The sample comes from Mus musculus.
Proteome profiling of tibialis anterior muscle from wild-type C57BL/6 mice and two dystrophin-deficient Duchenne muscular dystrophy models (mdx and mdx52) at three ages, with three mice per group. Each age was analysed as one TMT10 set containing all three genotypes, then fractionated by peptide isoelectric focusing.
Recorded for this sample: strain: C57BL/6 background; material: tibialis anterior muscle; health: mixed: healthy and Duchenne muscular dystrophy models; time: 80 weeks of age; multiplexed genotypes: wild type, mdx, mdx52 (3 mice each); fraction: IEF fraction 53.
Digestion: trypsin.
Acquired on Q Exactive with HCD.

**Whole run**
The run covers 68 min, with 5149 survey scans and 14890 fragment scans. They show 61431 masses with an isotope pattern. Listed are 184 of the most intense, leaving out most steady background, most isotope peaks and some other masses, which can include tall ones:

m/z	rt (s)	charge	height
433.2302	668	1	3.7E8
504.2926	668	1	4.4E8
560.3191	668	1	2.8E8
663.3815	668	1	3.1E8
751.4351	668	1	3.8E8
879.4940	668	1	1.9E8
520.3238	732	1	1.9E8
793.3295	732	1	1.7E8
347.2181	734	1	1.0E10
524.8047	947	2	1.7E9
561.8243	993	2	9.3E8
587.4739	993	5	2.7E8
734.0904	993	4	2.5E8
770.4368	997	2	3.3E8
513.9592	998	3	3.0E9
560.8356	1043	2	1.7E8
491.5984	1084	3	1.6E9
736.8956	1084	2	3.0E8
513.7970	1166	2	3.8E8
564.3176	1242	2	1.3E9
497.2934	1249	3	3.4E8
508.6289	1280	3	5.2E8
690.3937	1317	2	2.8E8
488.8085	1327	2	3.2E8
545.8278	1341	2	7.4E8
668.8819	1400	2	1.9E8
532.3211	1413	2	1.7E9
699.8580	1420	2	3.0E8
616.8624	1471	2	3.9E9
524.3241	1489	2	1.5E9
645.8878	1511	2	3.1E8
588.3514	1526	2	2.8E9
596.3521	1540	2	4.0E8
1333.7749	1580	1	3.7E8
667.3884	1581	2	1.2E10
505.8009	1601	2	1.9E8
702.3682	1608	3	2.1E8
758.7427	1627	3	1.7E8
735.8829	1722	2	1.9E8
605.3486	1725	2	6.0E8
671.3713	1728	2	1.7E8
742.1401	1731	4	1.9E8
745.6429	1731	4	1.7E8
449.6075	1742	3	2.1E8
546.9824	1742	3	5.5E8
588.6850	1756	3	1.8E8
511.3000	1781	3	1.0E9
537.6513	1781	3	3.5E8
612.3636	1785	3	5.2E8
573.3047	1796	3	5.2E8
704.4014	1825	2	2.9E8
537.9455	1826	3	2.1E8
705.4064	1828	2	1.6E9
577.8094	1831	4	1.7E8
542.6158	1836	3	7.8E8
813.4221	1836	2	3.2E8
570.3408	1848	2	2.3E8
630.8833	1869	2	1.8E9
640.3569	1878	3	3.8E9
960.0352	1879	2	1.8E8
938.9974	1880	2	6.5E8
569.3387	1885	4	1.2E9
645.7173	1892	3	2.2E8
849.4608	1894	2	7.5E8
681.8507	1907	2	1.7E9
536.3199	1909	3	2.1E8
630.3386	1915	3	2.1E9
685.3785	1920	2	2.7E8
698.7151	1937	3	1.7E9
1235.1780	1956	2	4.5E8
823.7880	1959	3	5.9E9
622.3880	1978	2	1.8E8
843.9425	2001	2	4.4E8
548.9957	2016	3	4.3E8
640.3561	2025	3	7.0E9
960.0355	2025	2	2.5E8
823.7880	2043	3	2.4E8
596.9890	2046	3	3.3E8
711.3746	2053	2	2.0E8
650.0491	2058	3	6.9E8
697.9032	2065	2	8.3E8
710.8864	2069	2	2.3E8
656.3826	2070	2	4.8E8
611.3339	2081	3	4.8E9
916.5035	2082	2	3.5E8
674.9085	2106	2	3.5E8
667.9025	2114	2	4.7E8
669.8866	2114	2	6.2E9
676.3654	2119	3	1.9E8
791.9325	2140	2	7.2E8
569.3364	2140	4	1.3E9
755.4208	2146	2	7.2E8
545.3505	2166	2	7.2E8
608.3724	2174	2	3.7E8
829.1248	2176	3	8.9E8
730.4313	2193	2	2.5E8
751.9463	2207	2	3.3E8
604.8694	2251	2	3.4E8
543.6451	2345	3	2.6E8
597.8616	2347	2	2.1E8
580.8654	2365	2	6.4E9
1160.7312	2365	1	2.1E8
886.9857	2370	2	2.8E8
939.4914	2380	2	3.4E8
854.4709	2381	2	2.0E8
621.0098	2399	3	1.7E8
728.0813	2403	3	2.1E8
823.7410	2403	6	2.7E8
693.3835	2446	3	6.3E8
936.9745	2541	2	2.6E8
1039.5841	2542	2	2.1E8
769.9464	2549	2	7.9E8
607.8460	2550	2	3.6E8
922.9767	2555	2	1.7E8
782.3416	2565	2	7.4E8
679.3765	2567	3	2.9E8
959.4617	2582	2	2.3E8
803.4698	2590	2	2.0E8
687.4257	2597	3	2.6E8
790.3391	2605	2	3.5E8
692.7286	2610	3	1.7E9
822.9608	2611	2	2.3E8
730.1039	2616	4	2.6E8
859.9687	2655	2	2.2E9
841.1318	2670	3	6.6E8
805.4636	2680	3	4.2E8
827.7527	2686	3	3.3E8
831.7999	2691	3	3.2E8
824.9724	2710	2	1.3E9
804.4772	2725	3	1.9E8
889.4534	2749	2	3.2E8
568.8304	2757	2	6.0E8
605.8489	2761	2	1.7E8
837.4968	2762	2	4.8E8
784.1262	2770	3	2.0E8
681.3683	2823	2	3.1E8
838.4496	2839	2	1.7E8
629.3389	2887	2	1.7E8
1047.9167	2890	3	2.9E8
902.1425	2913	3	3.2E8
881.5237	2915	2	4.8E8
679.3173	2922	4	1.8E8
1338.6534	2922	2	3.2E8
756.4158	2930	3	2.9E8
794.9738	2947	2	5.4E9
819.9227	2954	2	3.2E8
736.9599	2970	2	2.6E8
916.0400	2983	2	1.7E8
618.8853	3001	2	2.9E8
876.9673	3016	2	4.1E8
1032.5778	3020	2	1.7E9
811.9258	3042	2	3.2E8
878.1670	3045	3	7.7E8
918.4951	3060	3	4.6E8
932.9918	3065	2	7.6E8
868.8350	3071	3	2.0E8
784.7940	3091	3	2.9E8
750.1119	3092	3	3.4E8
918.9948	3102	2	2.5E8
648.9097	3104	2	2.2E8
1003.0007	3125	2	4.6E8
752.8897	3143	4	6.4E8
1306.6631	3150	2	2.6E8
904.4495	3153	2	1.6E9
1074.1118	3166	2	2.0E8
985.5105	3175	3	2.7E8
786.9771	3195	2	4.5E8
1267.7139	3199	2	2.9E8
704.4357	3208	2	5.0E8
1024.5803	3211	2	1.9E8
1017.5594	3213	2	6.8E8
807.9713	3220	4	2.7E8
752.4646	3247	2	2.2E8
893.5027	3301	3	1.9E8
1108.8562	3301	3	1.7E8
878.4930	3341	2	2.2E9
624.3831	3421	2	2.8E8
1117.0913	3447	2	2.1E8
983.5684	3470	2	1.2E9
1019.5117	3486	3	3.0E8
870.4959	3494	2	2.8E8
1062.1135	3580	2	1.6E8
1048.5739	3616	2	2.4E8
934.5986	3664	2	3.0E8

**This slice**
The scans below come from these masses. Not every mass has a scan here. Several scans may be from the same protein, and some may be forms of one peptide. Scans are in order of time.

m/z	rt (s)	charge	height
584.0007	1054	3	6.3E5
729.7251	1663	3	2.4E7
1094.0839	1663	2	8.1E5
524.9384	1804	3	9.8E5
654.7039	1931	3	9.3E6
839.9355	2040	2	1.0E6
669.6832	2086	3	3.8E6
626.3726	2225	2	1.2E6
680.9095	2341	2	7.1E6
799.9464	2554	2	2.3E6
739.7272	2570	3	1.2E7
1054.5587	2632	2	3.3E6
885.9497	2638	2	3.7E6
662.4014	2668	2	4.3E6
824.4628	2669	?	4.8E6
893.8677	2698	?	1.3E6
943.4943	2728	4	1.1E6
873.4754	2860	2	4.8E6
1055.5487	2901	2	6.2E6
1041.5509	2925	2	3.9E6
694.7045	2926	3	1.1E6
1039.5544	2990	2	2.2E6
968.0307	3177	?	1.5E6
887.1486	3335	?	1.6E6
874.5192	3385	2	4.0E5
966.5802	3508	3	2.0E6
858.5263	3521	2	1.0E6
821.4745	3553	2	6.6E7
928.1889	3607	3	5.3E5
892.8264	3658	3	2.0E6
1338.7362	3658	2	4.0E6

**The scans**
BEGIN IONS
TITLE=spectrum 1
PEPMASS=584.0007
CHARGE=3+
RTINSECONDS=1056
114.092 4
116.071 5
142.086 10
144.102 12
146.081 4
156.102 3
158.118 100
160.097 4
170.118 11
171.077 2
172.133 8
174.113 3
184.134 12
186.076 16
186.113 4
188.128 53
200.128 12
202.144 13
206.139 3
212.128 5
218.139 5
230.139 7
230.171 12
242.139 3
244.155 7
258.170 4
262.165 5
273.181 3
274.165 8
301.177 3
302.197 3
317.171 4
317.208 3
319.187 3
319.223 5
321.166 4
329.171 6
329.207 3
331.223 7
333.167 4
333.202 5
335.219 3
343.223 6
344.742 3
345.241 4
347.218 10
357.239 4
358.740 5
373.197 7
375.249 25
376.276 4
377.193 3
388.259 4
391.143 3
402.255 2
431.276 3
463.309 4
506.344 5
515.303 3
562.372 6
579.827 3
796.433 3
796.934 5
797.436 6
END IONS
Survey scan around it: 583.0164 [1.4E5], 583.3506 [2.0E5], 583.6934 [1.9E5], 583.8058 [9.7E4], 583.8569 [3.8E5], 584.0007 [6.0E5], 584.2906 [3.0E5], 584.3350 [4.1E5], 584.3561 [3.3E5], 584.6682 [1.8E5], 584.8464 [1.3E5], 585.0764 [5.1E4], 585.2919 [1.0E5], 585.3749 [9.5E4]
Candidate: [TMT6plex]-K[TMT6plex]ESPEEESK[TMT6plex]
Probability: 0.90
Protein: Protein mono-ADP-ribosyltransferase PARP14 (Parp14, Q2EMV9)
Assigned peaks:
* 230.171 = tag ion
* 358.740 = b2^2
* 463.309 = y2
* 376.276 = y1
* 515.303 = b5^2
* 579.827 = b6^2
* 402.255 = b3^2

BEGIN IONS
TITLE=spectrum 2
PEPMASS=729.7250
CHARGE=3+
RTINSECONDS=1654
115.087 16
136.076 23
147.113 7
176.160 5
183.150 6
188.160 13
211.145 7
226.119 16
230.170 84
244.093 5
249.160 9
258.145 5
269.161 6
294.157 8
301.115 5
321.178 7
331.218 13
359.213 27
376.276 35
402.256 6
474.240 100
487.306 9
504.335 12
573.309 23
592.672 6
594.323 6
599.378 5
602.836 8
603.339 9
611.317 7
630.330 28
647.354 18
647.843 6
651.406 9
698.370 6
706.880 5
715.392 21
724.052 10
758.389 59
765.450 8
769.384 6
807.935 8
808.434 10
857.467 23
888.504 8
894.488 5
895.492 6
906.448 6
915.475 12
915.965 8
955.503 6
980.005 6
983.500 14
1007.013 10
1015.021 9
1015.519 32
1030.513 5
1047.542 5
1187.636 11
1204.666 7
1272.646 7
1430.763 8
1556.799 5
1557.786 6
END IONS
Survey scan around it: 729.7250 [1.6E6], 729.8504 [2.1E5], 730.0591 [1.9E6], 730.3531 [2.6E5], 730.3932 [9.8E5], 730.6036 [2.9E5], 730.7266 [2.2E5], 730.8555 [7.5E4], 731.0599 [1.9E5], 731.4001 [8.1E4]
Candidate: [TMT6plex]-EDVGQPQPGRENFQK[TMT6plex]
Probability: 0.99
Protein: Transgelin-2 (Tagln2, Q9WVA4)
Assigned peaks:
* 474.240 = b2
* 230.170 = tag ion
* 758.389 = b5
* 376.276 = y1
* 630.330 = b4
* 359.213 = b1
* 857.467 = y13^2
* 573.309 = b3
* 715.392 = y10^2
* 226.119 = int. QP
* 983.500 = b7
* 331.218 = a1
* 504.335 = y2
* 1187.636 = y8-17
* 724.052 = precursor-17^3
* 808.434 = y12^2+i
* 651.406 = y3
* 487.306 = y2-17
* 603.339 = y8^2+i
* 602.836 = y8^2
* 807.935 = y12^2
* 765.450 = y4
* 1204.666 = y8
* 906.448 = b14^2
* 594.323 = y8-17^2
* 955.503 = a7
* 895.492 = y5+i
* 244.093 = int. EN
* 894.488 = y5
* 706.880 = y10-17^2

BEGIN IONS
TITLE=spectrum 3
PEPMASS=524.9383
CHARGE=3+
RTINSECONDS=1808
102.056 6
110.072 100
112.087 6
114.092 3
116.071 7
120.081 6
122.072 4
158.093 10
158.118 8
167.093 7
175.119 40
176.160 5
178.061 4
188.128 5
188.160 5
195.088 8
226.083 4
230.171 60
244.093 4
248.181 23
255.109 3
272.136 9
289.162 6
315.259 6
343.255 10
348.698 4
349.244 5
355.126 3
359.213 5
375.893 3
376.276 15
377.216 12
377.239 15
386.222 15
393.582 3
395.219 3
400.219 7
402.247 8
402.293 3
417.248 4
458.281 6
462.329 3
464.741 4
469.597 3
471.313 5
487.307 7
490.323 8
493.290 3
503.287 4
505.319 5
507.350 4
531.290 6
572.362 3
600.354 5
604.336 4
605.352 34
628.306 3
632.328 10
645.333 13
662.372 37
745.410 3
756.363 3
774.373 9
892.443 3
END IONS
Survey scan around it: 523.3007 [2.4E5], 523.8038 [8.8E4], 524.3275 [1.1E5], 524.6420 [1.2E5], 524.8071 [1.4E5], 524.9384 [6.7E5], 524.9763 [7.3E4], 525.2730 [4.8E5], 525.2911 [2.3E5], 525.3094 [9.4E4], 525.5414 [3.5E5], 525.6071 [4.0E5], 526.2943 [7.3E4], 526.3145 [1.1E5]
Candidate: [TMT6plex]-FLN[Deamidated]GHENEINR
Probability: 0.99
Protein: Xin actin-binding repeat-containing protein 2 (Xirp2, Q4U4S6)
Assigned peaks:
* 110.072 = imm(H)
* 230.171 = tag ion
* 175.119 = y1
* 662.372 = b4
* 605.352 = b3
* 377.239 = b1
* 645.333 = y5
* 158.093 = y1-17
* 774.373 = y6
* 272.136 = y2-17
* 402.247 = y3
* 195.088 = int. GH
* 490.323 = b2
* 167.093 = int. GH-28
* 400.219 = b5^2
* 120.081 = imm(F)
* 102.056 = imm(E)
* 531.290 = y4
* 112.087 = imm(R-17)
* 289.162 = y2
* 349.244 = a1
* 464.741 = b6^2
* 226.083 = int. EN-18
* 244.093 = int. EN
* 462.329 = a2
* 756.363 = y6-18
* 628.306 = y5-17

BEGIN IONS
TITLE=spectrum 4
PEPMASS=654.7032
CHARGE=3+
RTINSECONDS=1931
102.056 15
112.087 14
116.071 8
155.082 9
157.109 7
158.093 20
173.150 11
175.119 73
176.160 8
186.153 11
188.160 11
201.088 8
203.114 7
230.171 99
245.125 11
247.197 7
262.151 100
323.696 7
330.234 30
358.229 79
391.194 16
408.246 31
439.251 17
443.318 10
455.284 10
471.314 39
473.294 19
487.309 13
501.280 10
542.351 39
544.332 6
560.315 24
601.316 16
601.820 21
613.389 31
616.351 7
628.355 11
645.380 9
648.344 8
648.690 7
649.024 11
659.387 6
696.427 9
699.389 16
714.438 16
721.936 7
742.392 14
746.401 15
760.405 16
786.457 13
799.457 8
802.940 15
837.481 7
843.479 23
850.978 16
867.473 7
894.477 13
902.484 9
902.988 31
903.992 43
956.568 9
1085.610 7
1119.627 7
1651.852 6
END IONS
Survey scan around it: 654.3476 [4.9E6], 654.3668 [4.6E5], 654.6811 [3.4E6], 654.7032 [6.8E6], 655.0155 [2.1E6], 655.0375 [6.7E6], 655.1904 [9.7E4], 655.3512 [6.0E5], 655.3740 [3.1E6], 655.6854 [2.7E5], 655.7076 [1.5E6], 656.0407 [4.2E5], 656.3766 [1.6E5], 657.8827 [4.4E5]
Candidate: [TMT6plex]-QIAATELEK[TMT6plex]EESR
Probability: 0.99
Protein: Troponin I, fast skeletal muscle (Tnni2, P13412)
Assigned peaks:
* 262.151 = y2
* 230.171 = tag ion
* 358.229 = b1
* 175.119 = y1
* 542.351 = b3
* 471.314 = b2
* 613.389 = b4
* 330.234 = a1
* 560.315 = y7^2
* 843.479 = b6
* 158.093 = y1-17
* 439.251 = y5^2
* 714.438 = b5
* 391.194 = y3
* 850.978 = b11^2
* 802.940 = y12^2
* 746.401 = y11^2
* 102.056 = imm(E)
* 112.087 = imm(R-17)
* 487.309 = int. EK[TMT6plex]
* 786.457 = b10^2
* 649.024 = precursor-17^3
* 245.125 = y2-17
* 443.318 = a2
* 956.568 = b7
* 696.427 = b5-18
* 721.936 = b9^2
* 157.109 = y1-18
* 1085.610 = b8
* 616.351 = int. EK[TMT6plex]E
* 1119.627 = y7

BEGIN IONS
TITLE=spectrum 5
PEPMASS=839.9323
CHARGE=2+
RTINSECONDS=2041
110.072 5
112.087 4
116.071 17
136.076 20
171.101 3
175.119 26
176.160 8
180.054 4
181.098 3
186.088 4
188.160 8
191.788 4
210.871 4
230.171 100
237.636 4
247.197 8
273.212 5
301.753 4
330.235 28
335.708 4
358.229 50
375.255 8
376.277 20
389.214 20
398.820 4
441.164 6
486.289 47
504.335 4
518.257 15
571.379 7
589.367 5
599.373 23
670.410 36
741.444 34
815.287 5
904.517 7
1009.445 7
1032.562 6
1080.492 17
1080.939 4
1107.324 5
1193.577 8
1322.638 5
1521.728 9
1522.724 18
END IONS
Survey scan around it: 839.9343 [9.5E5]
Candidate: [TMT6plex]-QQLAAYQEEAE[Methyl]R
Probability: 0.85
Protein: Homer protein homolog 1 (Homer1, Q9Z2Y3)
Assigned peaks:
* 230.171 = tag ion
* 358.229 = b1
* 486.289 = b2
* 670.410 = b4
* 741.444 = b5
* 330.235 = a1
* 175.119 = y1
* 599.373 = b3
* 136.076 = imm(Y)
* 389.214 = y3
* 1080.492 = y9
* 518.257 = y4
* 1193.577 = y10
* 571.379 = a3
* 904.517 = b6
* 1032.562 = b7
* 112.087 = imm(R-17)

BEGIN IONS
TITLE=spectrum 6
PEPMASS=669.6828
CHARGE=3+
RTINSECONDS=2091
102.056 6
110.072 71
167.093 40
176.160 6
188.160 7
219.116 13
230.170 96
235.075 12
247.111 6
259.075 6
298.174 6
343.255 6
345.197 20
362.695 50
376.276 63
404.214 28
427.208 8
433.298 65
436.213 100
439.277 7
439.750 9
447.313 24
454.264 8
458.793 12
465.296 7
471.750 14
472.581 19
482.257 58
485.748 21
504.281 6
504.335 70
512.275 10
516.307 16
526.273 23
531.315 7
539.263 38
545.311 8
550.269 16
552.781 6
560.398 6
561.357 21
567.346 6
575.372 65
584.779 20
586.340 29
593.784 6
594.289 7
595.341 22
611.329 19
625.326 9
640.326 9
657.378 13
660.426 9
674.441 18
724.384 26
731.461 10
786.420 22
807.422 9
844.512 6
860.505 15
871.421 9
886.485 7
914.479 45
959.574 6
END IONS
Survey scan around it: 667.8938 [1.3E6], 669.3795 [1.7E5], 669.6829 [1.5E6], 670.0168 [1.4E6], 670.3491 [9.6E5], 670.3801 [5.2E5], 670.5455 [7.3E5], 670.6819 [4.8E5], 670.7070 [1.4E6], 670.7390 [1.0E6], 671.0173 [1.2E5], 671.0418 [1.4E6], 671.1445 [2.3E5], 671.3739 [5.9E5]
Candidate: [TMT6plex]-DHIEM[Oxidation]VESM[Oxidation]VAAGK[TMT6plex]
Probability: 0.99
Protein: Adenosine 5'-monophosphoramidase HINT3 (Hint3, Q9CPS6)
Assigned peaks:
* 436.213 = b5^2
* 230.170 = tag ion
* 110.072 = imm(H)
* 504.335 = y3
* 575.372 = y4
* 433.298 = y2
* 376.276 = y1
* 482.257 = b2
* 362.695 = b4^2
* 724.384 = b4
* 595.341 = b3
* 485.748 = b6^2
* 584.779 = b8-18^2
* 345.197 = b1
* 674.441 = y5
* 550.269 = b7^2
* 219.116 = int. M[Oxidation]V-28
* 235.075 = int. SM[Oxidation]
* 807.422 = b5-64
* 871.421 = b5
* 427.208 = b5-18^2
* 454.264 = a2
* 594.289 = b8^2+i
* 247.111 = int. M[Oxidation]V
* 298.174 = b3^2
* 567.346 = a3
* 844.512 = y7-64
* 102.056 = imm(E)
* 593.784 = b8^2

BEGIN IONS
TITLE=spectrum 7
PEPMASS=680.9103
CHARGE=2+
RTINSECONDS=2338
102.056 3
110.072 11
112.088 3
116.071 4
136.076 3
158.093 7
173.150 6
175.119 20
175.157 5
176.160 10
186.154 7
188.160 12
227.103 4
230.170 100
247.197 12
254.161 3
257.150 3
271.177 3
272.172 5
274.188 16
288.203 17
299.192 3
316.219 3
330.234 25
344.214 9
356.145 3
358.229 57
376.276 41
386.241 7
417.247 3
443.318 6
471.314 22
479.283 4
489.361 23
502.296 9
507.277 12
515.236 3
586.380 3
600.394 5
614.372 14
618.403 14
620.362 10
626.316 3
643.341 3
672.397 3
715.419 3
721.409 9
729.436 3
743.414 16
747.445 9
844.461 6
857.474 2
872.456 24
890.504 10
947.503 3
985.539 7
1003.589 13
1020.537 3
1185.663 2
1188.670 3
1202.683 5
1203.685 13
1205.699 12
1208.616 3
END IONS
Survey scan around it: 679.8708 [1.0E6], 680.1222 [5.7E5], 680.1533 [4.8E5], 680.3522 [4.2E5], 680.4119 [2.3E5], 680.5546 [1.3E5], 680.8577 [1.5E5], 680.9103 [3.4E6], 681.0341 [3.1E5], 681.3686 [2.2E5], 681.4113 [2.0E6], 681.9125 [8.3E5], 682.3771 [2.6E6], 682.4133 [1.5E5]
Candidate: [TMT6plex]-QLE[Methyl]EEIK[TMT6plex]
Probability: 0.90
Protein: Myosin-1 (Myh1, Q5SX40) (or a close relative)
Assigned peaks:
* 230.170 = tag ion
* 358.229 = b1
* 376.276 = y1
* 330.234 = a1
* 872.456 = b5
* 489.361 = y2
* 471.314 = b2
* 743.414 = b4
* 618.403 = y3
* 614.372 = b3
* 1003.589 = y6
* 890.504 = y5
* 747.445 = y4
* 502.296 = y6^2
* 985.539 = b6
* 443.318 = a2
* 844.461 = a5
* 600.394 = y3-18
* 586.380 = a3
* 715.419 = a4
* 102.056 = imm(E)
* 729.436 = y4-18
* 257.150 = int. LE[Methyl]
* 672.397 = precursor-17^2
* 515.236 = int. LE[Methyl]EE

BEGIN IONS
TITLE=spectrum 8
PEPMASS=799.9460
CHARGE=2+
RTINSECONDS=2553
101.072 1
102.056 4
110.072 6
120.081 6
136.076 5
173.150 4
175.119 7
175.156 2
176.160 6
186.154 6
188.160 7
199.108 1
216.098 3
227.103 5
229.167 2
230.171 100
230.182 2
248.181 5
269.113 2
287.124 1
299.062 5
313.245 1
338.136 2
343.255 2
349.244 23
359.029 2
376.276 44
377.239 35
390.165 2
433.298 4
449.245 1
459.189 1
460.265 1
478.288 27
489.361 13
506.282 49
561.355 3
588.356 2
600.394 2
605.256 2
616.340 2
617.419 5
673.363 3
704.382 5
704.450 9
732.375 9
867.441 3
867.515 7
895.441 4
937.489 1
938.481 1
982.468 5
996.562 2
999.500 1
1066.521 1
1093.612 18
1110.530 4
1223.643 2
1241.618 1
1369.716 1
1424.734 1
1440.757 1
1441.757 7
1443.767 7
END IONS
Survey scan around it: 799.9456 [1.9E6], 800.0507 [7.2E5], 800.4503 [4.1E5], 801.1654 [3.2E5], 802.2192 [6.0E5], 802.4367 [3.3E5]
Candidate: [TMT6plex]-FEPEYSQIK[TMT6plex]
Probability: 0.99
Protein: La-related protein 1 (Larp1, Q6ZQ58)
Assigned peaks:
* 230.171 = tag ion
* 506.282 = b2
* 376.276 = y1
* 377.239 = b1
* 478.288 = a2
* 349.244 = a1
* 1093.612 = y7
* 489.361 = y2
* 732.375 = b4
* 704.450 = y4
* 867.515 = y5
* 120.081 = imm(F)
* 227.103 = int. EP
* 704.382 = a4
* 617.419 = y3
* 136.076 = imm(Y)
* 982.468 = b6
* 895.441 = b5
* 1110.530 = b7
* 102.056 = imm(E)
* 216.098 = int. SQ
* 867.441 = a5
* 600.394 = y3-17
* 390.165 = int. PEY
* 605.256 = int. PEYSQ
* 996.562 = y6
* 199.108 = int. EP-28
* 101.072 = imm(Q)

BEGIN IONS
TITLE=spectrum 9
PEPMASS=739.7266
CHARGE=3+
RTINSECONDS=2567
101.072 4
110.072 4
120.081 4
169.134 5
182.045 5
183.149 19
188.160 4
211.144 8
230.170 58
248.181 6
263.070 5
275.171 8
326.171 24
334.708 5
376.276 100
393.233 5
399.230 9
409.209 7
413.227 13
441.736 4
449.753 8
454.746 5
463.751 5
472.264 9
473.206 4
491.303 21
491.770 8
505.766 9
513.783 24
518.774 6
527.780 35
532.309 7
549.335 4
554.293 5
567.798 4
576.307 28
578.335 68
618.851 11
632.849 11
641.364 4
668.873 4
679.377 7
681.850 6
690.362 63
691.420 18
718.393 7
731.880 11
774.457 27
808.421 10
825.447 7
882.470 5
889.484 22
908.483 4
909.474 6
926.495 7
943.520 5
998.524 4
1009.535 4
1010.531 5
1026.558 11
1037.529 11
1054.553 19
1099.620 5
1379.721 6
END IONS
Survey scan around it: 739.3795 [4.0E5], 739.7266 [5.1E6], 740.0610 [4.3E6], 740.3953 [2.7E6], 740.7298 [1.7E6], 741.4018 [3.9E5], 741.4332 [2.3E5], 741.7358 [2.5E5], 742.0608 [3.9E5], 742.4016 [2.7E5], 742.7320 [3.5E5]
Candidate: [TMT6plex]-YRFETQPLDM[Oxidation]ISDK[TMT6plex]
Probability: 0.99
Protein: Xin actin-binding repeat-containing protein 2 (Xirp2, Q4U4S6)
Assigned peaks:
* 376.276 = y1
* 578.335 = y3
* 690.362 = b9^2
* 230.170 = tag ion
* 527.780 = b6^2
* 576.307 = b7^2
* 774.457 = y5-64
* 326.171 = int. PLD
* 889.484 = y6-64
* 491.303 = y2
* 1054.553 = b6
* 183.149 = int. PL-28
* 691.420 = y4
* 413.227 = b4^2
* 1026.558 = a6
* 632.849 = b8^2
* 1037.529 = b6-17
* 808.421 = b4-17
* 275.171 = b2^2
* 211.144 = int. PL
* 718.393 = precursor-64^3
* 532.309 = b2-17
* 825.447 = b4
* 679.377 = b3-17
* 926.495 = b5
* 518.774 = b6-18^2
* 909.474 = b5-17
* 1379.721 = b9
* 681.850 = b9-17^2
* 1099.620 = y8-64
* 454.746 = b5-18^2
* 263.070 = int. DM[Oxidation]
* 463.751 = b5^2
* 393.233 = b1
* 120.081 = imm(F)
* 567.798 = b7-17^2
* 101.072 = imm(Q)
* 549.335 = b2
* 908.483 = b5-18
* 473.206 = int. PLDM[Oxidation]

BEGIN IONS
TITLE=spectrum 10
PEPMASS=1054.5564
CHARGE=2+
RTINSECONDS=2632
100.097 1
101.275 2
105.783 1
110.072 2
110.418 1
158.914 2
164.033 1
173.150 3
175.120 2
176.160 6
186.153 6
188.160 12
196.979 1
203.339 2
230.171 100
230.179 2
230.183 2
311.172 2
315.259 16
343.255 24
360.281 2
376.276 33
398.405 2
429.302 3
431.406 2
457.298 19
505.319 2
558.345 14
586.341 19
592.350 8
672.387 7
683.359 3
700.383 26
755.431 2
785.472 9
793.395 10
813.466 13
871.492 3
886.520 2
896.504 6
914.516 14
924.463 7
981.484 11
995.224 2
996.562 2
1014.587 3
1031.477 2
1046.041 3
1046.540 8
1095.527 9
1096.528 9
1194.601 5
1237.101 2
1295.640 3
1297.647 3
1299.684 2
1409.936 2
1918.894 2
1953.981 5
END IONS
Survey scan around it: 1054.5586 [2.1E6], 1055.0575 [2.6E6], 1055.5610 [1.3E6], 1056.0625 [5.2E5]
Candidate: [TMT6plex]-LNENLTVNGGGW[Dioxidation]SEK[TMT6plex]
Probability: 0.90
Protein: Protein LYRIC (Mtdh, Q80WJ7)
Assigned peaks:
* 230.171 = tag ion
* 376.276 = y1
* 700.383 = b4
* 343.255 = b1
* 457.298 = b2
* 586.341 = b3
* 315.259 = a1
* 914.516 = b6
* 558.345 = a3
* 813.466 = b5
* 981.484 = y7
* 793.395 = y4-17
* 785.472 = a5
* 1096.528 = y8+i
* 1095.527 = y8
* 592.350 = y3
* 924.463 = y6
* 672.387 = a4
* 896.504 = b6-18
* 1194.601 = y9
* 1295.640 = y10
* 429.302 = a2
* 1046.041 = precursor-17^2
* 683.359 = b4-17
* 886.520 = a6
* 996.562 = b7-17
* 505.319 = y2

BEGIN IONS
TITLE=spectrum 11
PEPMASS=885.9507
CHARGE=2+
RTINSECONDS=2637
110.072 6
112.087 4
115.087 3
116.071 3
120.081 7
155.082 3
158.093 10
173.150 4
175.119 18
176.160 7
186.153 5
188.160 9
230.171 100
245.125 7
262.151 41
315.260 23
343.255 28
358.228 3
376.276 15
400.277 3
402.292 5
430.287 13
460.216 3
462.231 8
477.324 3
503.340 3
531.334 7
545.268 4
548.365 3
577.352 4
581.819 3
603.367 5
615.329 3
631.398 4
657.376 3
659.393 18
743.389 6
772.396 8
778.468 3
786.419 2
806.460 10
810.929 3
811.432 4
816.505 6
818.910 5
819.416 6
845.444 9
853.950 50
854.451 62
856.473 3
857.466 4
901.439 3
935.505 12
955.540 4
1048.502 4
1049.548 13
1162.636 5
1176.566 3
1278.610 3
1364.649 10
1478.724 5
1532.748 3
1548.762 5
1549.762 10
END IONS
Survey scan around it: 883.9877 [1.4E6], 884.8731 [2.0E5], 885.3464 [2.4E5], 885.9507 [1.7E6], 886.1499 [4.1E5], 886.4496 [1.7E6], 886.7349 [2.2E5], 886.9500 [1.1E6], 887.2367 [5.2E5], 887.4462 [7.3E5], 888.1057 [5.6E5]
Candidate: [TMT6plex]-LSTQFENLM[Oxidation]AESR
Probability: 0.99
Protein: Syncoilin (Sync, Q9EPM5)
Assigned peaks:
* 230.171 = tag ion
* 854.451 = precursor-64^2+i
* 853.950 = precursor-64^2
* 262.151 = y2
* 343.255 = b1
* 315.260 = a1
* 175.119 = y1
* 659.393 = b4
* 430.287 = b2
* 1049.548 = b7
* 935.505 = b6
* 158.093 = y1-17
* 806.460 = b5
* 1364.649 = y12-64
* 462.231 = y4
* 772.396 = y7-64
* 531.334 = b3
* 120.081 = imm(F)
* 245.125 = y2-17
* 402.292 = a2
* 1162.636 = b8
* 1048.502 = y9-64
* 112.087 = imm(R-17)
* 631.398 = a4
* 545.268 = y5-64
* 1176.566 = y10-64
* 778.468 = a5
* 503.340 = a3
* 901.439 = y8-64

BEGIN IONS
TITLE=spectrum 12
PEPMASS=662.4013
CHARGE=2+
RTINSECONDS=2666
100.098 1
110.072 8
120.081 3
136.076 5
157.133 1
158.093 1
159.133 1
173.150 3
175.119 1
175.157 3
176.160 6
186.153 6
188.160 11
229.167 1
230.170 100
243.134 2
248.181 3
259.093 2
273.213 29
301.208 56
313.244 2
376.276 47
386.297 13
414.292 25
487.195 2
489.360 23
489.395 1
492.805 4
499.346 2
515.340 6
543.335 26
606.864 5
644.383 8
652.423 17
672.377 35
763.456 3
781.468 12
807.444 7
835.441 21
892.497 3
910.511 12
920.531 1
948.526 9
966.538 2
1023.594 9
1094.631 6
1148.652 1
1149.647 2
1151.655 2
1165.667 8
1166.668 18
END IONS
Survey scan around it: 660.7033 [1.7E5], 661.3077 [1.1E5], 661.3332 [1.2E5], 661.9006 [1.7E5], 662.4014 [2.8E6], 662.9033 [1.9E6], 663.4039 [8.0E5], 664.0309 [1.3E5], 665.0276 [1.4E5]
Candidate: [TMT6plex]-AIEEYLK[TMT6plex]
Probability: 0.99
Protein: Disabled homolog 2-interacting protein (Dab2ip, Q3UHC7)
Assigned peaks:
* 230.170 = tag ion
* 301.208 = b1
* 376.276 = y1
* 672.377 = b4
* 273.213 = a1
* 543.335 = b3
* 414.292 = b2
* 489.360 = y2
* 835.441 = b5
* 652.423 = y3
* 386.297 = a2
* 910.511 = y5
* 781.468 = y4
* 1023.594 = y6
* 948.526 = b6
* 644.383 = a4
* 807.444 = a5
* 515.340 = a3
* 136.076 = imm(Y)
* 892.497 = y5-18
* 763.456 = y4-18
* 243.134 = int. IE
* 259.093 = int. EE
* 920.531 = a6

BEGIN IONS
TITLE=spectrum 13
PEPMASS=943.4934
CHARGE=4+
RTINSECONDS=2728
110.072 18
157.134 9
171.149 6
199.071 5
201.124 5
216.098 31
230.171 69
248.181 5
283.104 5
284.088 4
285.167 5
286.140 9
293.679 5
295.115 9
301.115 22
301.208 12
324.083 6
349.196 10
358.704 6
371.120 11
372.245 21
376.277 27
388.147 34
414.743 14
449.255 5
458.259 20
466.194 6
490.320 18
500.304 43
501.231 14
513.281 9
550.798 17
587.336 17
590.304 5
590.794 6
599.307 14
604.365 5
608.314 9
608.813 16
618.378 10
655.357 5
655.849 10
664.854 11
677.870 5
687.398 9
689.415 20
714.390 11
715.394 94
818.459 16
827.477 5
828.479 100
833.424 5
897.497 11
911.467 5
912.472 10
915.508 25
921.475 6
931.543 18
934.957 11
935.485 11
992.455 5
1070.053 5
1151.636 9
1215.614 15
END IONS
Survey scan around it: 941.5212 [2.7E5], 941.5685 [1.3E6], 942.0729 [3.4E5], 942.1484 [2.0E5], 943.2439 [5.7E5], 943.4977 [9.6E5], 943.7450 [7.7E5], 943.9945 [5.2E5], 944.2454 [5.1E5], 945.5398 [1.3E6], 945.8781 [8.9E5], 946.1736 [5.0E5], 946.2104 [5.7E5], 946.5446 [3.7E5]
Candidate: [TMT6plex]-AAQEQELESLREQLASVNHNIEEVEADMK[TMT6plex] at M+2
Probability: 0.40
Protein: Coiled-coil domain-containing protein 22 (Ccdc22, Q9JIG7), if the peptide is right
Assigned peaks:
* 230.171 = tag ion
* 500.304 = b3
* 376.277 = y1
* 372.245 = b2
* 110.072 = imm(H)
* 1215.614 = b9
* 301.208 = b1

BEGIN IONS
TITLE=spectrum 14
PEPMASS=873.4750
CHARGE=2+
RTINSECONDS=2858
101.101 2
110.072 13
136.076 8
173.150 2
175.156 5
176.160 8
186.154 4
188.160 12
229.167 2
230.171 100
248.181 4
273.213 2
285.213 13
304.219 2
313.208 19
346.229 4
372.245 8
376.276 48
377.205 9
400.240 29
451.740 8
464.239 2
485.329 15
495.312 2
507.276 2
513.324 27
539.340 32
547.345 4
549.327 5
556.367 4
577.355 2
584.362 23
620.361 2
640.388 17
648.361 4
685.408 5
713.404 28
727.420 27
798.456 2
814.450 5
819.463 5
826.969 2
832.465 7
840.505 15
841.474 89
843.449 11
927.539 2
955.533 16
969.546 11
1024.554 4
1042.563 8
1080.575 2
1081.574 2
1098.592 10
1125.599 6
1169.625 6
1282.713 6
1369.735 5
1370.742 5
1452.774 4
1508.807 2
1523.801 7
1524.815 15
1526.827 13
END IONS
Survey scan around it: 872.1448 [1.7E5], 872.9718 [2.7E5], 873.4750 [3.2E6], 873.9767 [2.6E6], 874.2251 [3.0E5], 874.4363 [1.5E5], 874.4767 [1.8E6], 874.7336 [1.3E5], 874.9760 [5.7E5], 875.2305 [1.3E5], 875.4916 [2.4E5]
Candidate: [TMT6plex]-M[Oxidation]SLAEELSTYK[TMT6plex]
Probability: 0.99
Protein: Syncoilin (Sync, Q9EPM5)
Assigned peaks:
* 230.171 = tag ion
* 841.474 = precursor-64^2
* 376.276 = y1
* 539.340 = y2
* 400.240 = b2-64
* 713.404 = b5-64
* 727.420 = y4
* 513.324 = b3-64
* 584.362 = b4-64
* 640.388 = y3
* 955.533 = b7-64
* 840.505 = y5
* 969.546 = y6
* 1098.592 = y7
* 377.205 = b1
* 136.076 = imm(Y)
* 1042.563 = b8-64
* 1282.713 = y9
* 1169.625 = y8
* 549.327 = a3
* 1369.735 = y10
* 1370.742 = y10+i
* 648.361 = b4
* 620.361 = a4
* 464.239 = b2
* 1081.574 = y7-18+i
* 1080.575 = y7-18

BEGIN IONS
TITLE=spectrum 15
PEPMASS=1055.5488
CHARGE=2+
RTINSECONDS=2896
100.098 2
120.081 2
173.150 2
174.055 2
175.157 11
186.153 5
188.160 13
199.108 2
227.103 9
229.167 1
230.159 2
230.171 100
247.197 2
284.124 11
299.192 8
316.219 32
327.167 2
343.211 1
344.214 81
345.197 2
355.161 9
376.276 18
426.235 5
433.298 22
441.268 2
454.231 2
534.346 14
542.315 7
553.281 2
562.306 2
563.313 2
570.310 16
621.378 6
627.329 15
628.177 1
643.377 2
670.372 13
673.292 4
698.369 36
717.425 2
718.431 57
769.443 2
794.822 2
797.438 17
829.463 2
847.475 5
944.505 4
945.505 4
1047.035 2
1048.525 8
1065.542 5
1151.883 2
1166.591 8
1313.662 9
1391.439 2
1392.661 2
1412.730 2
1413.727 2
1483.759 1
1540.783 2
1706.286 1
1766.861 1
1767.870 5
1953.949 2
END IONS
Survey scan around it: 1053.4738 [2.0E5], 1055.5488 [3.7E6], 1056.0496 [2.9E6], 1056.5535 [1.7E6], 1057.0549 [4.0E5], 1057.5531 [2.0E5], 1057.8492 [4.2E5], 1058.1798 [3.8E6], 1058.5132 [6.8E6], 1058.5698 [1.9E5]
Candidate: [TMT6plex]-NPEGAVFTW[Dioxidation]EPSTGK[TMT6plex]
Probability: 0.90
Protein: Ig alpha chain C region (P01878)
Assigned peaks:
* 230.171 = tag ion
* 344.214 = b1
* 718.431 = y5
* 698.369 = b5
* 316.219 = a1
* 433.298 = y2
* 376.276 = y1
* 797.438 = b6
* 570.310 = b3
* 627.329 = b4
* 534.346 = y3
* 670.372 = a5
* 284.124 = int. PEG
* 1313.662 = y9
* 227.103 = int. PE
* 355.161 = int. PEGA
* 1166.591 = y8
* 1048.525 = y7-17
* 542.315 = a3
* 621.378 = y4
* 1065.542 = y7
* 847.475 = y6
* 945.505 = b7+i
* 944.505 = b7
* 441.268 = b2
* 1540.783 = y12
* 829.463 = y6-18
* 454.231 = int. PEGAV
* 1413.727 = y10+i
* 199.108 = int. PE-28
* 769.443 = a6
* 553.281 = b3-17
* 1412.730 = y10
* 120.081 = imm(F)
* 1392.661 = b10
* 1047.035 = precursor-17^2
* 1483.759 = y11

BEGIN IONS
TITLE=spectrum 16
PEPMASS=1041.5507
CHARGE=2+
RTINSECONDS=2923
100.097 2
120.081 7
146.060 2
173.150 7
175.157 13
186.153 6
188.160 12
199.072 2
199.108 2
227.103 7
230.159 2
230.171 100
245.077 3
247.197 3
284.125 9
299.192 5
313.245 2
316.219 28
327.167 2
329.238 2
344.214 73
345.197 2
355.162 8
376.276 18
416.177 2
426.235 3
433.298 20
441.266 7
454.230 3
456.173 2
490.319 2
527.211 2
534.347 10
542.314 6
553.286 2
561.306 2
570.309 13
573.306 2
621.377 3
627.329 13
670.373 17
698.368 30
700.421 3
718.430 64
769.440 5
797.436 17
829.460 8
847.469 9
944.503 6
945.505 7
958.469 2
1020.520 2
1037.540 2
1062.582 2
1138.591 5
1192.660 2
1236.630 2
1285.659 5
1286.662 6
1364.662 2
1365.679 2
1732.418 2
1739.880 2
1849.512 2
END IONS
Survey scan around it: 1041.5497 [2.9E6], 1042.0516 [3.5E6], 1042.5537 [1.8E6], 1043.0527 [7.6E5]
Against scan 15, the neutral mass is about 28.00 Da lighter. The peaks in common include scan 15's b6, b7, y1, y2, y3, y4, y5 and y6. Shifted by that mass: that scan's b10 to 1364.662, y7 to 1037.540, y8 to 1138.591, y9 to 1285.659.
Candidate: [TMT6plex]-NPEGAVFTW[Trp->Kynurenin]EPSTGK[TMT6plex]
Probability: 0.90
Protein: Ig alpha chain C region (P01878)
Assigned peaks:
* 230.171 = tag ion
* 344.214 = b1
* 718.430 = y5
* 698.368 = b5
* 316.219 = a1
* 433.298 = y2
* 376.276 = y1
* 670.373 = a5
* 797.436 = b6
* 570.309 = b3
* 627.329 = b4
* 534.347 = y3
* 284.125 = int. PEG
* 847.469 = y6
* 355.162 = int. PEGA
* 829.460 = y6-18
* 120.081 = imm(F)
* 441.266 = b2
* 945.505 = b7+i
* 227.103 = int. PE
* 1286.662 = y9+i
* 542.314 = a3
* 944.503 = b7
* 769.440 = a6
* 1285.659 = y9
* 1138.591 = y8
* 621.377 = y4
* 454.230 = int. PEGAV
* 700.421 = y5-18
* 1037.540 = y7
* 199.108 = int. PE-28
* 1364.662 = b10
* 1020.520 = y7-17
* 553.286 = b3-17

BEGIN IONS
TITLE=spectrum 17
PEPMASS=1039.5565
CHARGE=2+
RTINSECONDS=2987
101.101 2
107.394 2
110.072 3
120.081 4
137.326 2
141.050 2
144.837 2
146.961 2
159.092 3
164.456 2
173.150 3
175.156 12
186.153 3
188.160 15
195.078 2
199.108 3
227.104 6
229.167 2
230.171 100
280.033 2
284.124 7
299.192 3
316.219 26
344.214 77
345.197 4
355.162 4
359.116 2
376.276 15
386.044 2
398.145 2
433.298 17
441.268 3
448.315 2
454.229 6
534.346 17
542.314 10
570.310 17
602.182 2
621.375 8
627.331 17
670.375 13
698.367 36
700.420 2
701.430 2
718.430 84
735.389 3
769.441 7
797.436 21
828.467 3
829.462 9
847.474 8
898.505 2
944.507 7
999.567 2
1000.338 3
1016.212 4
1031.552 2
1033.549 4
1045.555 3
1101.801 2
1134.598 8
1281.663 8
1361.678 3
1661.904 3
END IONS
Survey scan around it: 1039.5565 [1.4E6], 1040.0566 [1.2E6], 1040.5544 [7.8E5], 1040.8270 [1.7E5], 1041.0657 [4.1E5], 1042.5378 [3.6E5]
Compared with scan 16, the neutral mass is about 3.99 Da lighter. Recurring here: scan 16's b6, b7, y1, y2, y3, y4, y5 and y6. Moved by the same mass: scan 16's y7 to 1033.549, y8 to 1134.598, y9 to 1281.663.
Candidate: [TMT6plex]-NPEGAVFTWEPSTGK[TMT6plex]
Probability: 0.99
Protein: Ig alpha chain C region (P01878)
Assigned peaks:
* 230.171 = tag ion
* 718.430 = y5
* 344.214 = b1
* 698.367 = b5
* 316.219 = a1
* 797.436 = b6
* 627.331 = b4
* 534.346 = y3
* 433.298 = y2
* 570.310 = b3
* 376.276 = y1
* 670.375 = a5
* 542.314 = a3
* 829.462 = y6-18
* 1134.598 = y8
* 847.474 = y6
* 621.375 = y4
* 1281.663 = y9
* 944.507 = b7
* 769.441 = a6
* 284.124 = int. PEG
* 227.104 = int. PE
* 454.229 = int. PEGAV
* 1033.549 = y7
* 120.081 = imm(F)
* 355.162 = int. PEGA
* 1045.555 = b8
* 159.092 = imm(W)
* 199.108 = int. PE-28
* 441.268 = b2
* 700.420 = y5-18

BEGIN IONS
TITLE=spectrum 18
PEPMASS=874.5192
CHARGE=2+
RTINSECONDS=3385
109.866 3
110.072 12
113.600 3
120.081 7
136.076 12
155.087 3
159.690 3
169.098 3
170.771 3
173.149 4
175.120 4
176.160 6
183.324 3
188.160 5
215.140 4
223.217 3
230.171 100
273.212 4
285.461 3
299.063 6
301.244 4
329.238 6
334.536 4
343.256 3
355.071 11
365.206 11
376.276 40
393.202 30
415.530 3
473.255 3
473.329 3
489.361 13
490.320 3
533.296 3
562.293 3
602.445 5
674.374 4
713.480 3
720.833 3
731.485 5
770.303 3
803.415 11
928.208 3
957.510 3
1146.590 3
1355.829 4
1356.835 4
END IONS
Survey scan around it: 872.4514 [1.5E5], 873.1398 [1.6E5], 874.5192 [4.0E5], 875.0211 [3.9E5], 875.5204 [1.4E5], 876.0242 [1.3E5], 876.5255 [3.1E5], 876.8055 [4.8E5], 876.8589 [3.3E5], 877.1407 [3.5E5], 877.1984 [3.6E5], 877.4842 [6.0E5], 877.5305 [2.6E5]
Candidate: [TMT6plex]-M[Dioxidation]PALETLEILK[TMT6plex]
Probability: 0.90
Protein: Pyruvate dehydrogenase phosphatase regulatory subunit, mitochondrial (Pdpr, Q7TSQ8)
Assigned peaks:
* 230.171 = tag ion
* 376.276 = y1
* 393.202 = b1
* 489.361 = y2
* 365.206 = a1
* 803.415 = b5
* 602.445 = y3
* 731.485 = y4
* 1356.835 = y10+i
* 1355.829 = y10
* 674.374 = b4
* 713.480 = y4-18
* 533.296 = a3
* 1146.590 = b8

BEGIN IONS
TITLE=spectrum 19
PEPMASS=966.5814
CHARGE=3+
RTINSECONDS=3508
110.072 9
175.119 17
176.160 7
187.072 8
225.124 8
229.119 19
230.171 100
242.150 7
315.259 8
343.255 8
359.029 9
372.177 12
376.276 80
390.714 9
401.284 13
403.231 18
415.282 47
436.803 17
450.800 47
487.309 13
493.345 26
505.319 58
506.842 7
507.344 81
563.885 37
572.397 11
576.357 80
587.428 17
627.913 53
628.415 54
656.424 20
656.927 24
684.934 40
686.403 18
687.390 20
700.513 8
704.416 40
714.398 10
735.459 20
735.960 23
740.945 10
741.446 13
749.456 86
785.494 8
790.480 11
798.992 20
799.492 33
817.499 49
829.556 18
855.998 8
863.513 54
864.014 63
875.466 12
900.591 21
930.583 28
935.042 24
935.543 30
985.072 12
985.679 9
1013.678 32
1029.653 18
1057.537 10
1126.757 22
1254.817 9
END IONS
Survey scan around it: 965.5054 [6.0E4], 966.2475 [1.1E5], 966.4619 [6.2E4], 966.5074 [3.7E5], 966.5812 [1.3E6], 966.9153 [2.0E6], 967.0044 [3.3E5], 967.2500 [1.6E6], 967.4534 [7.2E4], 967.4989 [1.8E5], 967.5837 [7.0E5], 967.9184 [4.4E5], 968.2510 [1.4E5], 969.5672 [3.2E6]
Candidate: [TMT6plex]-K[TMT6plex]LEALLQGGEVEE[Methyl]VILQAEK[TMT6plex]
Probability: 0.85
Protein: NADH dehydrogenase [ubiquinone] 1 alpha subcomplex subunit 5 (Ndufa5, Q9CPP6)
Assigned peaks:
* 230.171 = tag ion
* 749.456 = b10^2
* 507.344 = b5^2
* 376.276 = y1
* 576.357 = y3
* 864.014 = b12^2+i
* 505.319 = y2
* 863.513 = b12^2
* 628.415 = b7^2+i
* 627.913 = b7^2
* 817.499 = y5
* 415.282 = b3^2
* 450.800 = b4^2
* 684.934 = b9^2
* 704.416 = y4
* 563.885 = b6^2
* 799.492 = y5-18
* 1013.678 = b5
* 935.543 = b13^2+i
* 930.583 = y6
* 935.042 = b13^2
* 656.927 = b8^2+i
* 1126.757 = b6
* 900.591 = b4
* 798.992 = b11^2
* 656.424 = b8^2
* 687.390 = y4-17
* 229.119 = int. EV
* 829.556 = b3
* 1029.653 = y7
* 686.403 = y4-18
* 587.428 = b1
* 741.446 = b10-17^2+i
* 487.309 = y2-18
* 372.177 = int. VEE[Methyl]
* 790.480 = b11-17^2
* 740.945 = b10-17^2
* 985.679 = a5
* 1254.817 = b7
* 187.072 = int. GE
* 700.513 = b2
* 242.150 = int. LQ

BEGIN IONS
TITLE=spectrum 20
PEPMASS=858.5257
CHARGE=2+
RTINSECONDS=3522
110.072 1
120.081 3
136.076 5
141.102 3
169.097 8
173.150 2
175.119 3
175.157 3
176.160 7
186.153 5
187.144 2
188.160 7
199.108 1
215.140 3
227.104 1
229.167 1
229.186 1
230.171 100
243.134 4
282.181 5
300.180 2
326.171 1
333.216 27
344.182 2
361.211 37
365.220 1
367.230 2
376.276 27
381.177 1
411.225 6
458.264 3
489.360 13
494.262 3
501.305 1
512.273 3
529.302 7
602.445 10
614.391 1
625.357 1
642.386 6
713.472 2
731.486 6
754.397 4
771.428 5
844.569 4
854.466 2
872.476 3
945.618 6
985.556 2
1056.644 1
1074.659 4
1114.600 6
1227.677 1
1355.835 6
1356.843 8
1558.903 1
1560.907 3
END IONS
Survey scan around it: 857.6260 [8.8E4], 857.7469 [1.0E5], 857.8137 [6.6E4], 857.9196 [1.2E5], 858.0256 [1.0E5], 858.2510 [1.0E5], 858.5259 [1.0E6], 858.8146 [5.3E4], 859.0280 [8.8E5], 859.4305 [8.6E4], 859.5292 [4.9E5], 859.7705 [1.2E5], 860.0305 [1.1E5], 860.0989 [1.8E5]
Relative to scan 18, the neutral mass is about 31.99 Da lighter. Recurring here: that scan's y1, y2, y3, y4 and y10. Moved by the same mass: that scan's b1 to 361.211, b4 to 642.386, b5 to 771.428, b8 to 1114.600.
Candidate: [TMT6plex]-MPALETLEILK[TMT6plex]
Probability: 0.99
Protein: Pyruvate dehydrogenase phosphatase regulatory subunit, mitochondrial (Pdpr, Q7TSQ8)
Assigned peaks:
* 230.171 = tag ion
* 361.211 = b1
* 333.216 = a1
* 376.276 = y1
* 489.360 = y2
* 602.445 = y3
* 1356.843 = y10+i
* 169.097 = int. PA
* 529.302 = b3
* 731.486 = y4
* 411.225 = int. PALE
* 1114.600 = b8
* 945.618 = y6
* 1355.835 = y10
* 642.386 = b4
* 282.181 = int. PAL
* 771.428 = b5
* 844.569 = y5
* 243.134 = int. LE
* 1074.659 = y7
* 141.102 = int. PA-28
* 872.476 = b6
* 458.264 = b2
* 512.273 = int. PALET
* 215.140 = int. TL
* 985.556 = b7
* 344.182 = int. LET
* 854.466 = b6-18
* 187.144 = int. TL-28
* 713.472 = y4-18
* 326.171 = int. LET-18
* 614.391 = a4
* 625.357 = int. PALETL
* 501.305 = a3
* 1227.677 = b9
* 1056.644 = y7-18

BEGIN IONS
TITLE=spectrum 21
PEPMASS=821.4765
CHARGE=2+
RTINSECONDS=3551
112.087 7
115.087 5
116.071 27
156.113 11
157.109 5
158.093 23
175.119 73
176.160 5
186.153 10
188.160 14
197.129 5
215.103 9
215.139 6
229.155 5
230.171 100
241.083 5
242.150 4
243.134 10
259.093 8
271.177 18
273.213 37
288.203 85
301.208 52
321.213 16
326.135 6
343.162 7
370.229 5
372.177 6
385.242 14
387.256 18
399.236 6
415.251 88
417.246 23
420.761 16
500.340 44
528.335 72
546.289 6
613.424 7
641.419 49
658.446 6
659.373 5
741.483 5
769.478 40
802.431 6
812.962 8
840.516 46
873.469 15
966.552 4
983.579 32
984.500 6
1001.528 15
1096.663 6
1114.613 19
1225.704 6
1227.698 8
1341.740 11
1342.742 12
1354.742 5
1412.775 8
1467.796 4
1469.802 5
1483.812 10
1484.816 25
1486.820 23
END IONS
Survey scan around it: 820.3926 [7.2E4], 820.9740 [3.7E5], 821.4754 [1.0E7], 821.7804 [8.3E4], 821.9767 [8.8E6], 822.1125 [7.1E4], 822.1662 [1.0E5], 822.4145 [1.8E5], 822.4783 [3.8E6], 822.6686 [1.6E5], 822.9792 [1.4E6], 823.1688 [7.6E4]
Candidate: [TMT6plex]-ANLLQAE[Methyl]IEELR
Probability: 0.90
Protein: Myosin-1 (Myh1, Q5SX40) (or a close relative)
Assigned peaks:
* 230.171 = tag ion
* 415.251 = b2
* 288.203 = y2
* 175.119 = y1
* 528.335 = b3
* 301.208 = b1
* 641.419 = b4
* 840.516 = b6
* 500.340 = a3
* 769.478 = b5
* 273.213 = a1
* 983.579 = b7
* 158.093 = y1-17
* 417.246 = y3
* 1114.613 = y9
* 387.256 = a2
* 271.177 = y2-17
* 1001.528 = y8
* 873.469 = y7
* 1342.742 = y11+i
* 1341.740 = y11
* 243.134 = int. IE
* 215.103 = int. AE[Methyl]
* 1227.698 = y10
* 812.962 = precursor-17^2
* 259.093 = int. EE
* 112.087 = imm(R-17)
* 343.162 = int. QAE[Methyl]
* 613.424 = a4
* 1225.704 = b9
* 546.289 = y4
* 984.500 = y8-17
* 1096.663 = b8
* 215.139 = int. IE-28
* 802.431 = y6
* 372.177 = int. IEE
* 399.236 = y3-18
* 741.483 = a5
* 659.373 = y5
* 157.109 = y1-18
* 1354.742 = b10
* 241.083 = int. EE-18
* 242.150 = int. LQ
* 966.552 = b7-17

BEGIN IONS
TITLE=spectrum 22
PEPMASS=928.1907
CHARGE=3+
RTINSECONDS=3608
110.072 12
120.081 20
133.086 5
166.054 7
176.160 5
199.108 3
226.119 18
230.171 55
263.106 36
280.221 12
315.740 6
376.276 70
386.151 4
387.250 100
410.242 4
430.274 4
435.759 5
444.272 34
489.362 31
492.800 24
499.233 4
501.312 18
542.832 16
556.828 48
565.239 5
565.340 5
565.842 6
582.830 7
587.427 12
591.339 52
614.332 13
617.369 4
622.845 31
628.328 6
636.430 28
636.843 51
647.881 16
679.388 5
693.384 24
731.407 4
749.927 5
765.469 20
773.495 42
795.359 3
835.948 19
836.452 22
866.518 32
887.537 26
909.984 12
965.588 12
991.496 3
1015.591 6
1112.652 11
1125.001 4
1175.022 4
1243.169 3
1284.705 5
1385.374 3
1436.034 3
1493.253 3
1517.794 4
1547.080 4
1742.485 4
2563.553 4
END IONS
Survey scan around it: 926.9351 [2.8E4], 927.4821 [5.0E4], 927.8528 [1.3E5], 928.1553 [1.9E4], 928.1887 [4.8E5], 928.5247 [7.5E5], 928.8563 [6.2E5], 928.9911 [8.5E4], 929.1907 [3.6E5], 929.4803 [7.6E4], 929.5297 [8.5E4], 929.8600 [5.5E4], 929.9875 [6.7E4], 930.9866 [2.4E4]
Candidate: [TMT6plex]-K[TMT6plex]ADNPQC[Carbamidomethyl]LLGDFVTEFLK[TMT6plex]
Probability: 0.99
Protein: Rab3 GTPase-activating protein catalytic subunit (Rab3gap1, Q80UJ7)
Assigned peaks:
* 387.250 = b3^2
* 376.276 = y1
* 230.171 = tag ion
* 636.843 = b7^2
* 556.828 = b6^2
* 773.495 = b3
* 444.272 = b4^2
* 866.518 = y5
* 489.362 = y2
* 636.430 = y3
* 887.537 = b4
* 693.384 = b8^2
* 492.800 = b5^2
* 836.452 = b11^2+i
* 765.469 = y4
* 120.081 = imm(F)
* 835.948 = b11^2
* 226.119 = int. PQ
* 965.588 = y6
* 587.427 = b1
* 1112.652 = b6
* 628.328 = b7-17^2
* 435.759 = b4-17^2
* 749.927 = b9^2
* 1284.705 = y9
* 386.151 = int. PQC[Carbamidomethyl]
* 499.233 = int. PQC[Carbamidomethyl]L

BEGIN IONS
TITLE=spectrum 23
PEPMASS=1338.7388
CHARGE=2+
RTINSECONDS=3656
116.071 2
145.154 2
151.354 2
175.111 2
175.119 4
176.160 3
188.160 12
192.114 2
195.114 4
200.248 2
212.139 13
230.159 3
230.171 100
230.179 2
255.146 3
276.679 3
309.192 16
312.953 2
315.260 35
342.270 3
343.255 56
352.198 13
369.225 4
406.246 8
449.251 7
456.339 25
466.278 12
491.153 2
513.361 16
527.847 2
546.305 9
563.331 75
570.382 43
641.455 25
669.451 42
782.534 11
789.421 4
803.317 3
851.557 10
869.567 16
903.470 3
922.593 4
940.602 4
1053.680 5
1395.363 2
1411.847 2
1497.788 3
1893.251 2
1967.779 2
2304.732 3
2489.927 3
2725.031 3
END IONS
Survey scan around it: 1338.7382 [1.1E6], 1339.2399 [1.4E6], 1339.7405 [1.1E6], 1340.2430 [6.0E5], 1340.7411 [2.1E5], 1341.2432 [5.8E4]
Candidate: [TMT6plex]-ILGGVISAISEAAAQYNPEPPPPR
Probability: 0.99
Protein: Calpain small subunit 1 (Capns1, O88456)
Assigned peaks:
* 230.171 = tag ion
* 563.331 = y5
* 343.255 = b1
* 570.382 = b4
* 669.451 = b5
* 315.260 = a1
* 641.455 = a5
* 456.339 = b2
* 513.361 = b3
* 869.567 = b7
* 352.198 = y3-17
* 466.278 = y4
* 782.534 = b6
* 851.557 = b7-18
* 546.305 = y5-17
* 449.251 = y4-17
* 1053.680 = b9
* 789.421 = y7
* 369.225 = y3
* 175.119 = y1
* 195.114 = int. PP
* 940.602 = b8
* 922.593 = b8-18
* 255.146 = y2-17
* 903.470 = y8
* 1411.847 = b13

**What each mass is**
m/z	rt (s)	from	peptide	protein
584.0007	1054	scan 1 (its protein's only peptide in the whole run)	[TMT6plex]-K[TMT6plex]ESPEEESK[TMT6plex]	Parp14 (rests on one peptide)
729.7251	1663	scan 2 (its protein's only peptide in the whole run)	[TMT6plex]-EDVGQPQPGRENFQK[TMT6plex]	Tagln2 (rests on one peptide)
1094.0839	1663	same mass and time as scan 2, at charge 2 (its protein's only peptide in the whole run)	[TMT6plex]-EDVGQPQPGRENFQK[TMT6plex]	Tagln2 (rests on one peptide)
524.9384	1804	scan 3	[TMT6plex]-FLN[Deamidated]GHENEINR	Xirp2
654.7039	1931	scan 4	[TMT6plex]-QIAATELEK[TMT6plex]EESR	Tnni2
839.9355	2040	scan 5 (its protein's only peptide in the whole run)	[TMT6plex]-QQLAAYQEEAE[Methyl]R	Homer1 (rests on one peptide)
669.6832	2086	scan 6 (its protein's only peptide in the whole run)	[TMT6plex]-DHIEM[Oxidation]VESM[Oxidation]VAAGK[TMT6plex]	Hint3 (rests on one peptide)
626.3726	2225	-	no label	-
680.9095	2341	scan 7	[TMT6plex]-QLE[Methyl]EEIK[TMT6plex]	Myh1 (or a close relative)
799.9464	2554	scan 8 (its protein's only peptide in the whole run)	[TMT6plex]-FEPEYSQIK[TMT6plex]	Larp1 (rests on one peptide)
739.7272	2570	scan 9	[TMT6plex]-YRFETQPLDM[Oxidation]ISDK[TMT6plex]	Xirp2
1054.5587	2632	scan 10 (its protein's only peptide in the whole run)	[TMT6plex]-LNENLTVNGGGW[Dioxidation]SEK[TMT6plex]	Mtdh (rests on one peptide)
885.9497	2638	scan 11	[TMT6plex]-LSTQFENLM[Oxidation]AESR	Sync
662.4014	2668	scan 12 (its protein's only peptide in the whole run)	[TMT6plex]-AIEEYLK[TMT6plex]	Dab2ip (rests on one peptide)
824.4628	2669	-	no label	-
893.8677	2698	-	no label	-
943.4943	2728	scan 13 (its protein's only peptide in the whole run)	[TMT6plex]-AAQEQELESLREQLASVNHNIEEVEADMK[TMT6plex] at M+2 (only a guess)	Ccdc22, if the peptide is right (rests on one peptide)
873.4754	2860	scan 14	[TMT6plex]-M[Oxidation]SLAEELSTYK[TMT6plex]	Sync
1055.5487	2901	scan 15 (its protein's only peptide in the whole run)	[TMT6plex]-NPEGAVFTW[Dioxidation]EPSTGK[TMT6plex]	Ig alpha chain C region (P01878) (rests on one peptide)
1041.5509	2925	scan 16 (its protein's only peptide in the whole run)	[TMT6plex]-NPEGAVFTW[Trp->Kynurenin]EPSTGK[TMT6plex]	Ig alpha chain C region (P01878) (rests on one peptide)
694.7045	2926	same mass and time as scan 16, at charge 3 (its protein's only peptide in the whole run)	[TMT6plex]-NPEGAVFTW[Trp->Kynurenin]EPSTGK[TMT6plex]	Ig alpha chain C region (P01878) (rests on one peptide)
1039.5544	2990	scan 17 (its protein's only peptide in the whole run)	[TMT6plex]-NPEGAVFTWEPSTGK[TMT6plex]	Ig alpha chain C region (P01878) (rests on one peptide)
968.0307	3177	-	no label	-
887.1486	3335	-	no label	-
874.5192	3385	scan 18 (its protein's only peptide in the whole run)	[TMT6plex]-M[Dioxidation]PALETLEILK[TMT6plex]	Pdpr (rests on one peptide)
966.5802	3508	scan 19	[TMT6plex]-K[TMT6plex]LEALLQGGEVEE[Methyl]VILQAEK[TMT6plex]	Ndufa5
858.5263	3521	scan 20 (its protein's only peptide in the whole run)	[TMT6plex]-MPALETLEILK[TMT6plex]	Pdpr (rests on one peptide)
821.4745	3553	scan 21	[TMT6plex]-ANLLQAE[Methyl]IEELR	Myh1 (or a close relative)
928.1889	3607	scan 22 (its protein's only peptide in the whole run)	[TMT6plex]-K[TMT6plex]ADNPQC[Carbamidomethyl]LLGDFVTEFLK[TMT6plex]	Rab3gap1 (rests on one peptide)
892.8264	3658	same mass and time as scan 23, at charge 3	[TMT6plex]-ILGGVISAISEAAAQYNPEPPPPR	Capns1
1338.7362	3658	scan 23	[TMT6plex]-ILGGVISAISEAAAQYNPEPPPPR	Capns1

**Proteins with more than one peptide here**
- Scans 3 and 9: 2 peptides of Xin actin-binding repeat-containing protein 2 (Xirp2, Q4U4S6). These scans cover residues 1161-1174 and 3064-3074 of its 3784 residues.
- Scans 7 and 21: 2 peptides of Myosin-1 (Myh1, Q5SX40). These scans cover residues 1325-1331 and 1685-1696 of its 1942 residues. Each could also come from a close relative.
- Scans 11 and 14: 2 peptides of Syncoilin (Sync, Q9EPM5). These scans cover residues 313-325 and 432-442 of its 470 residues.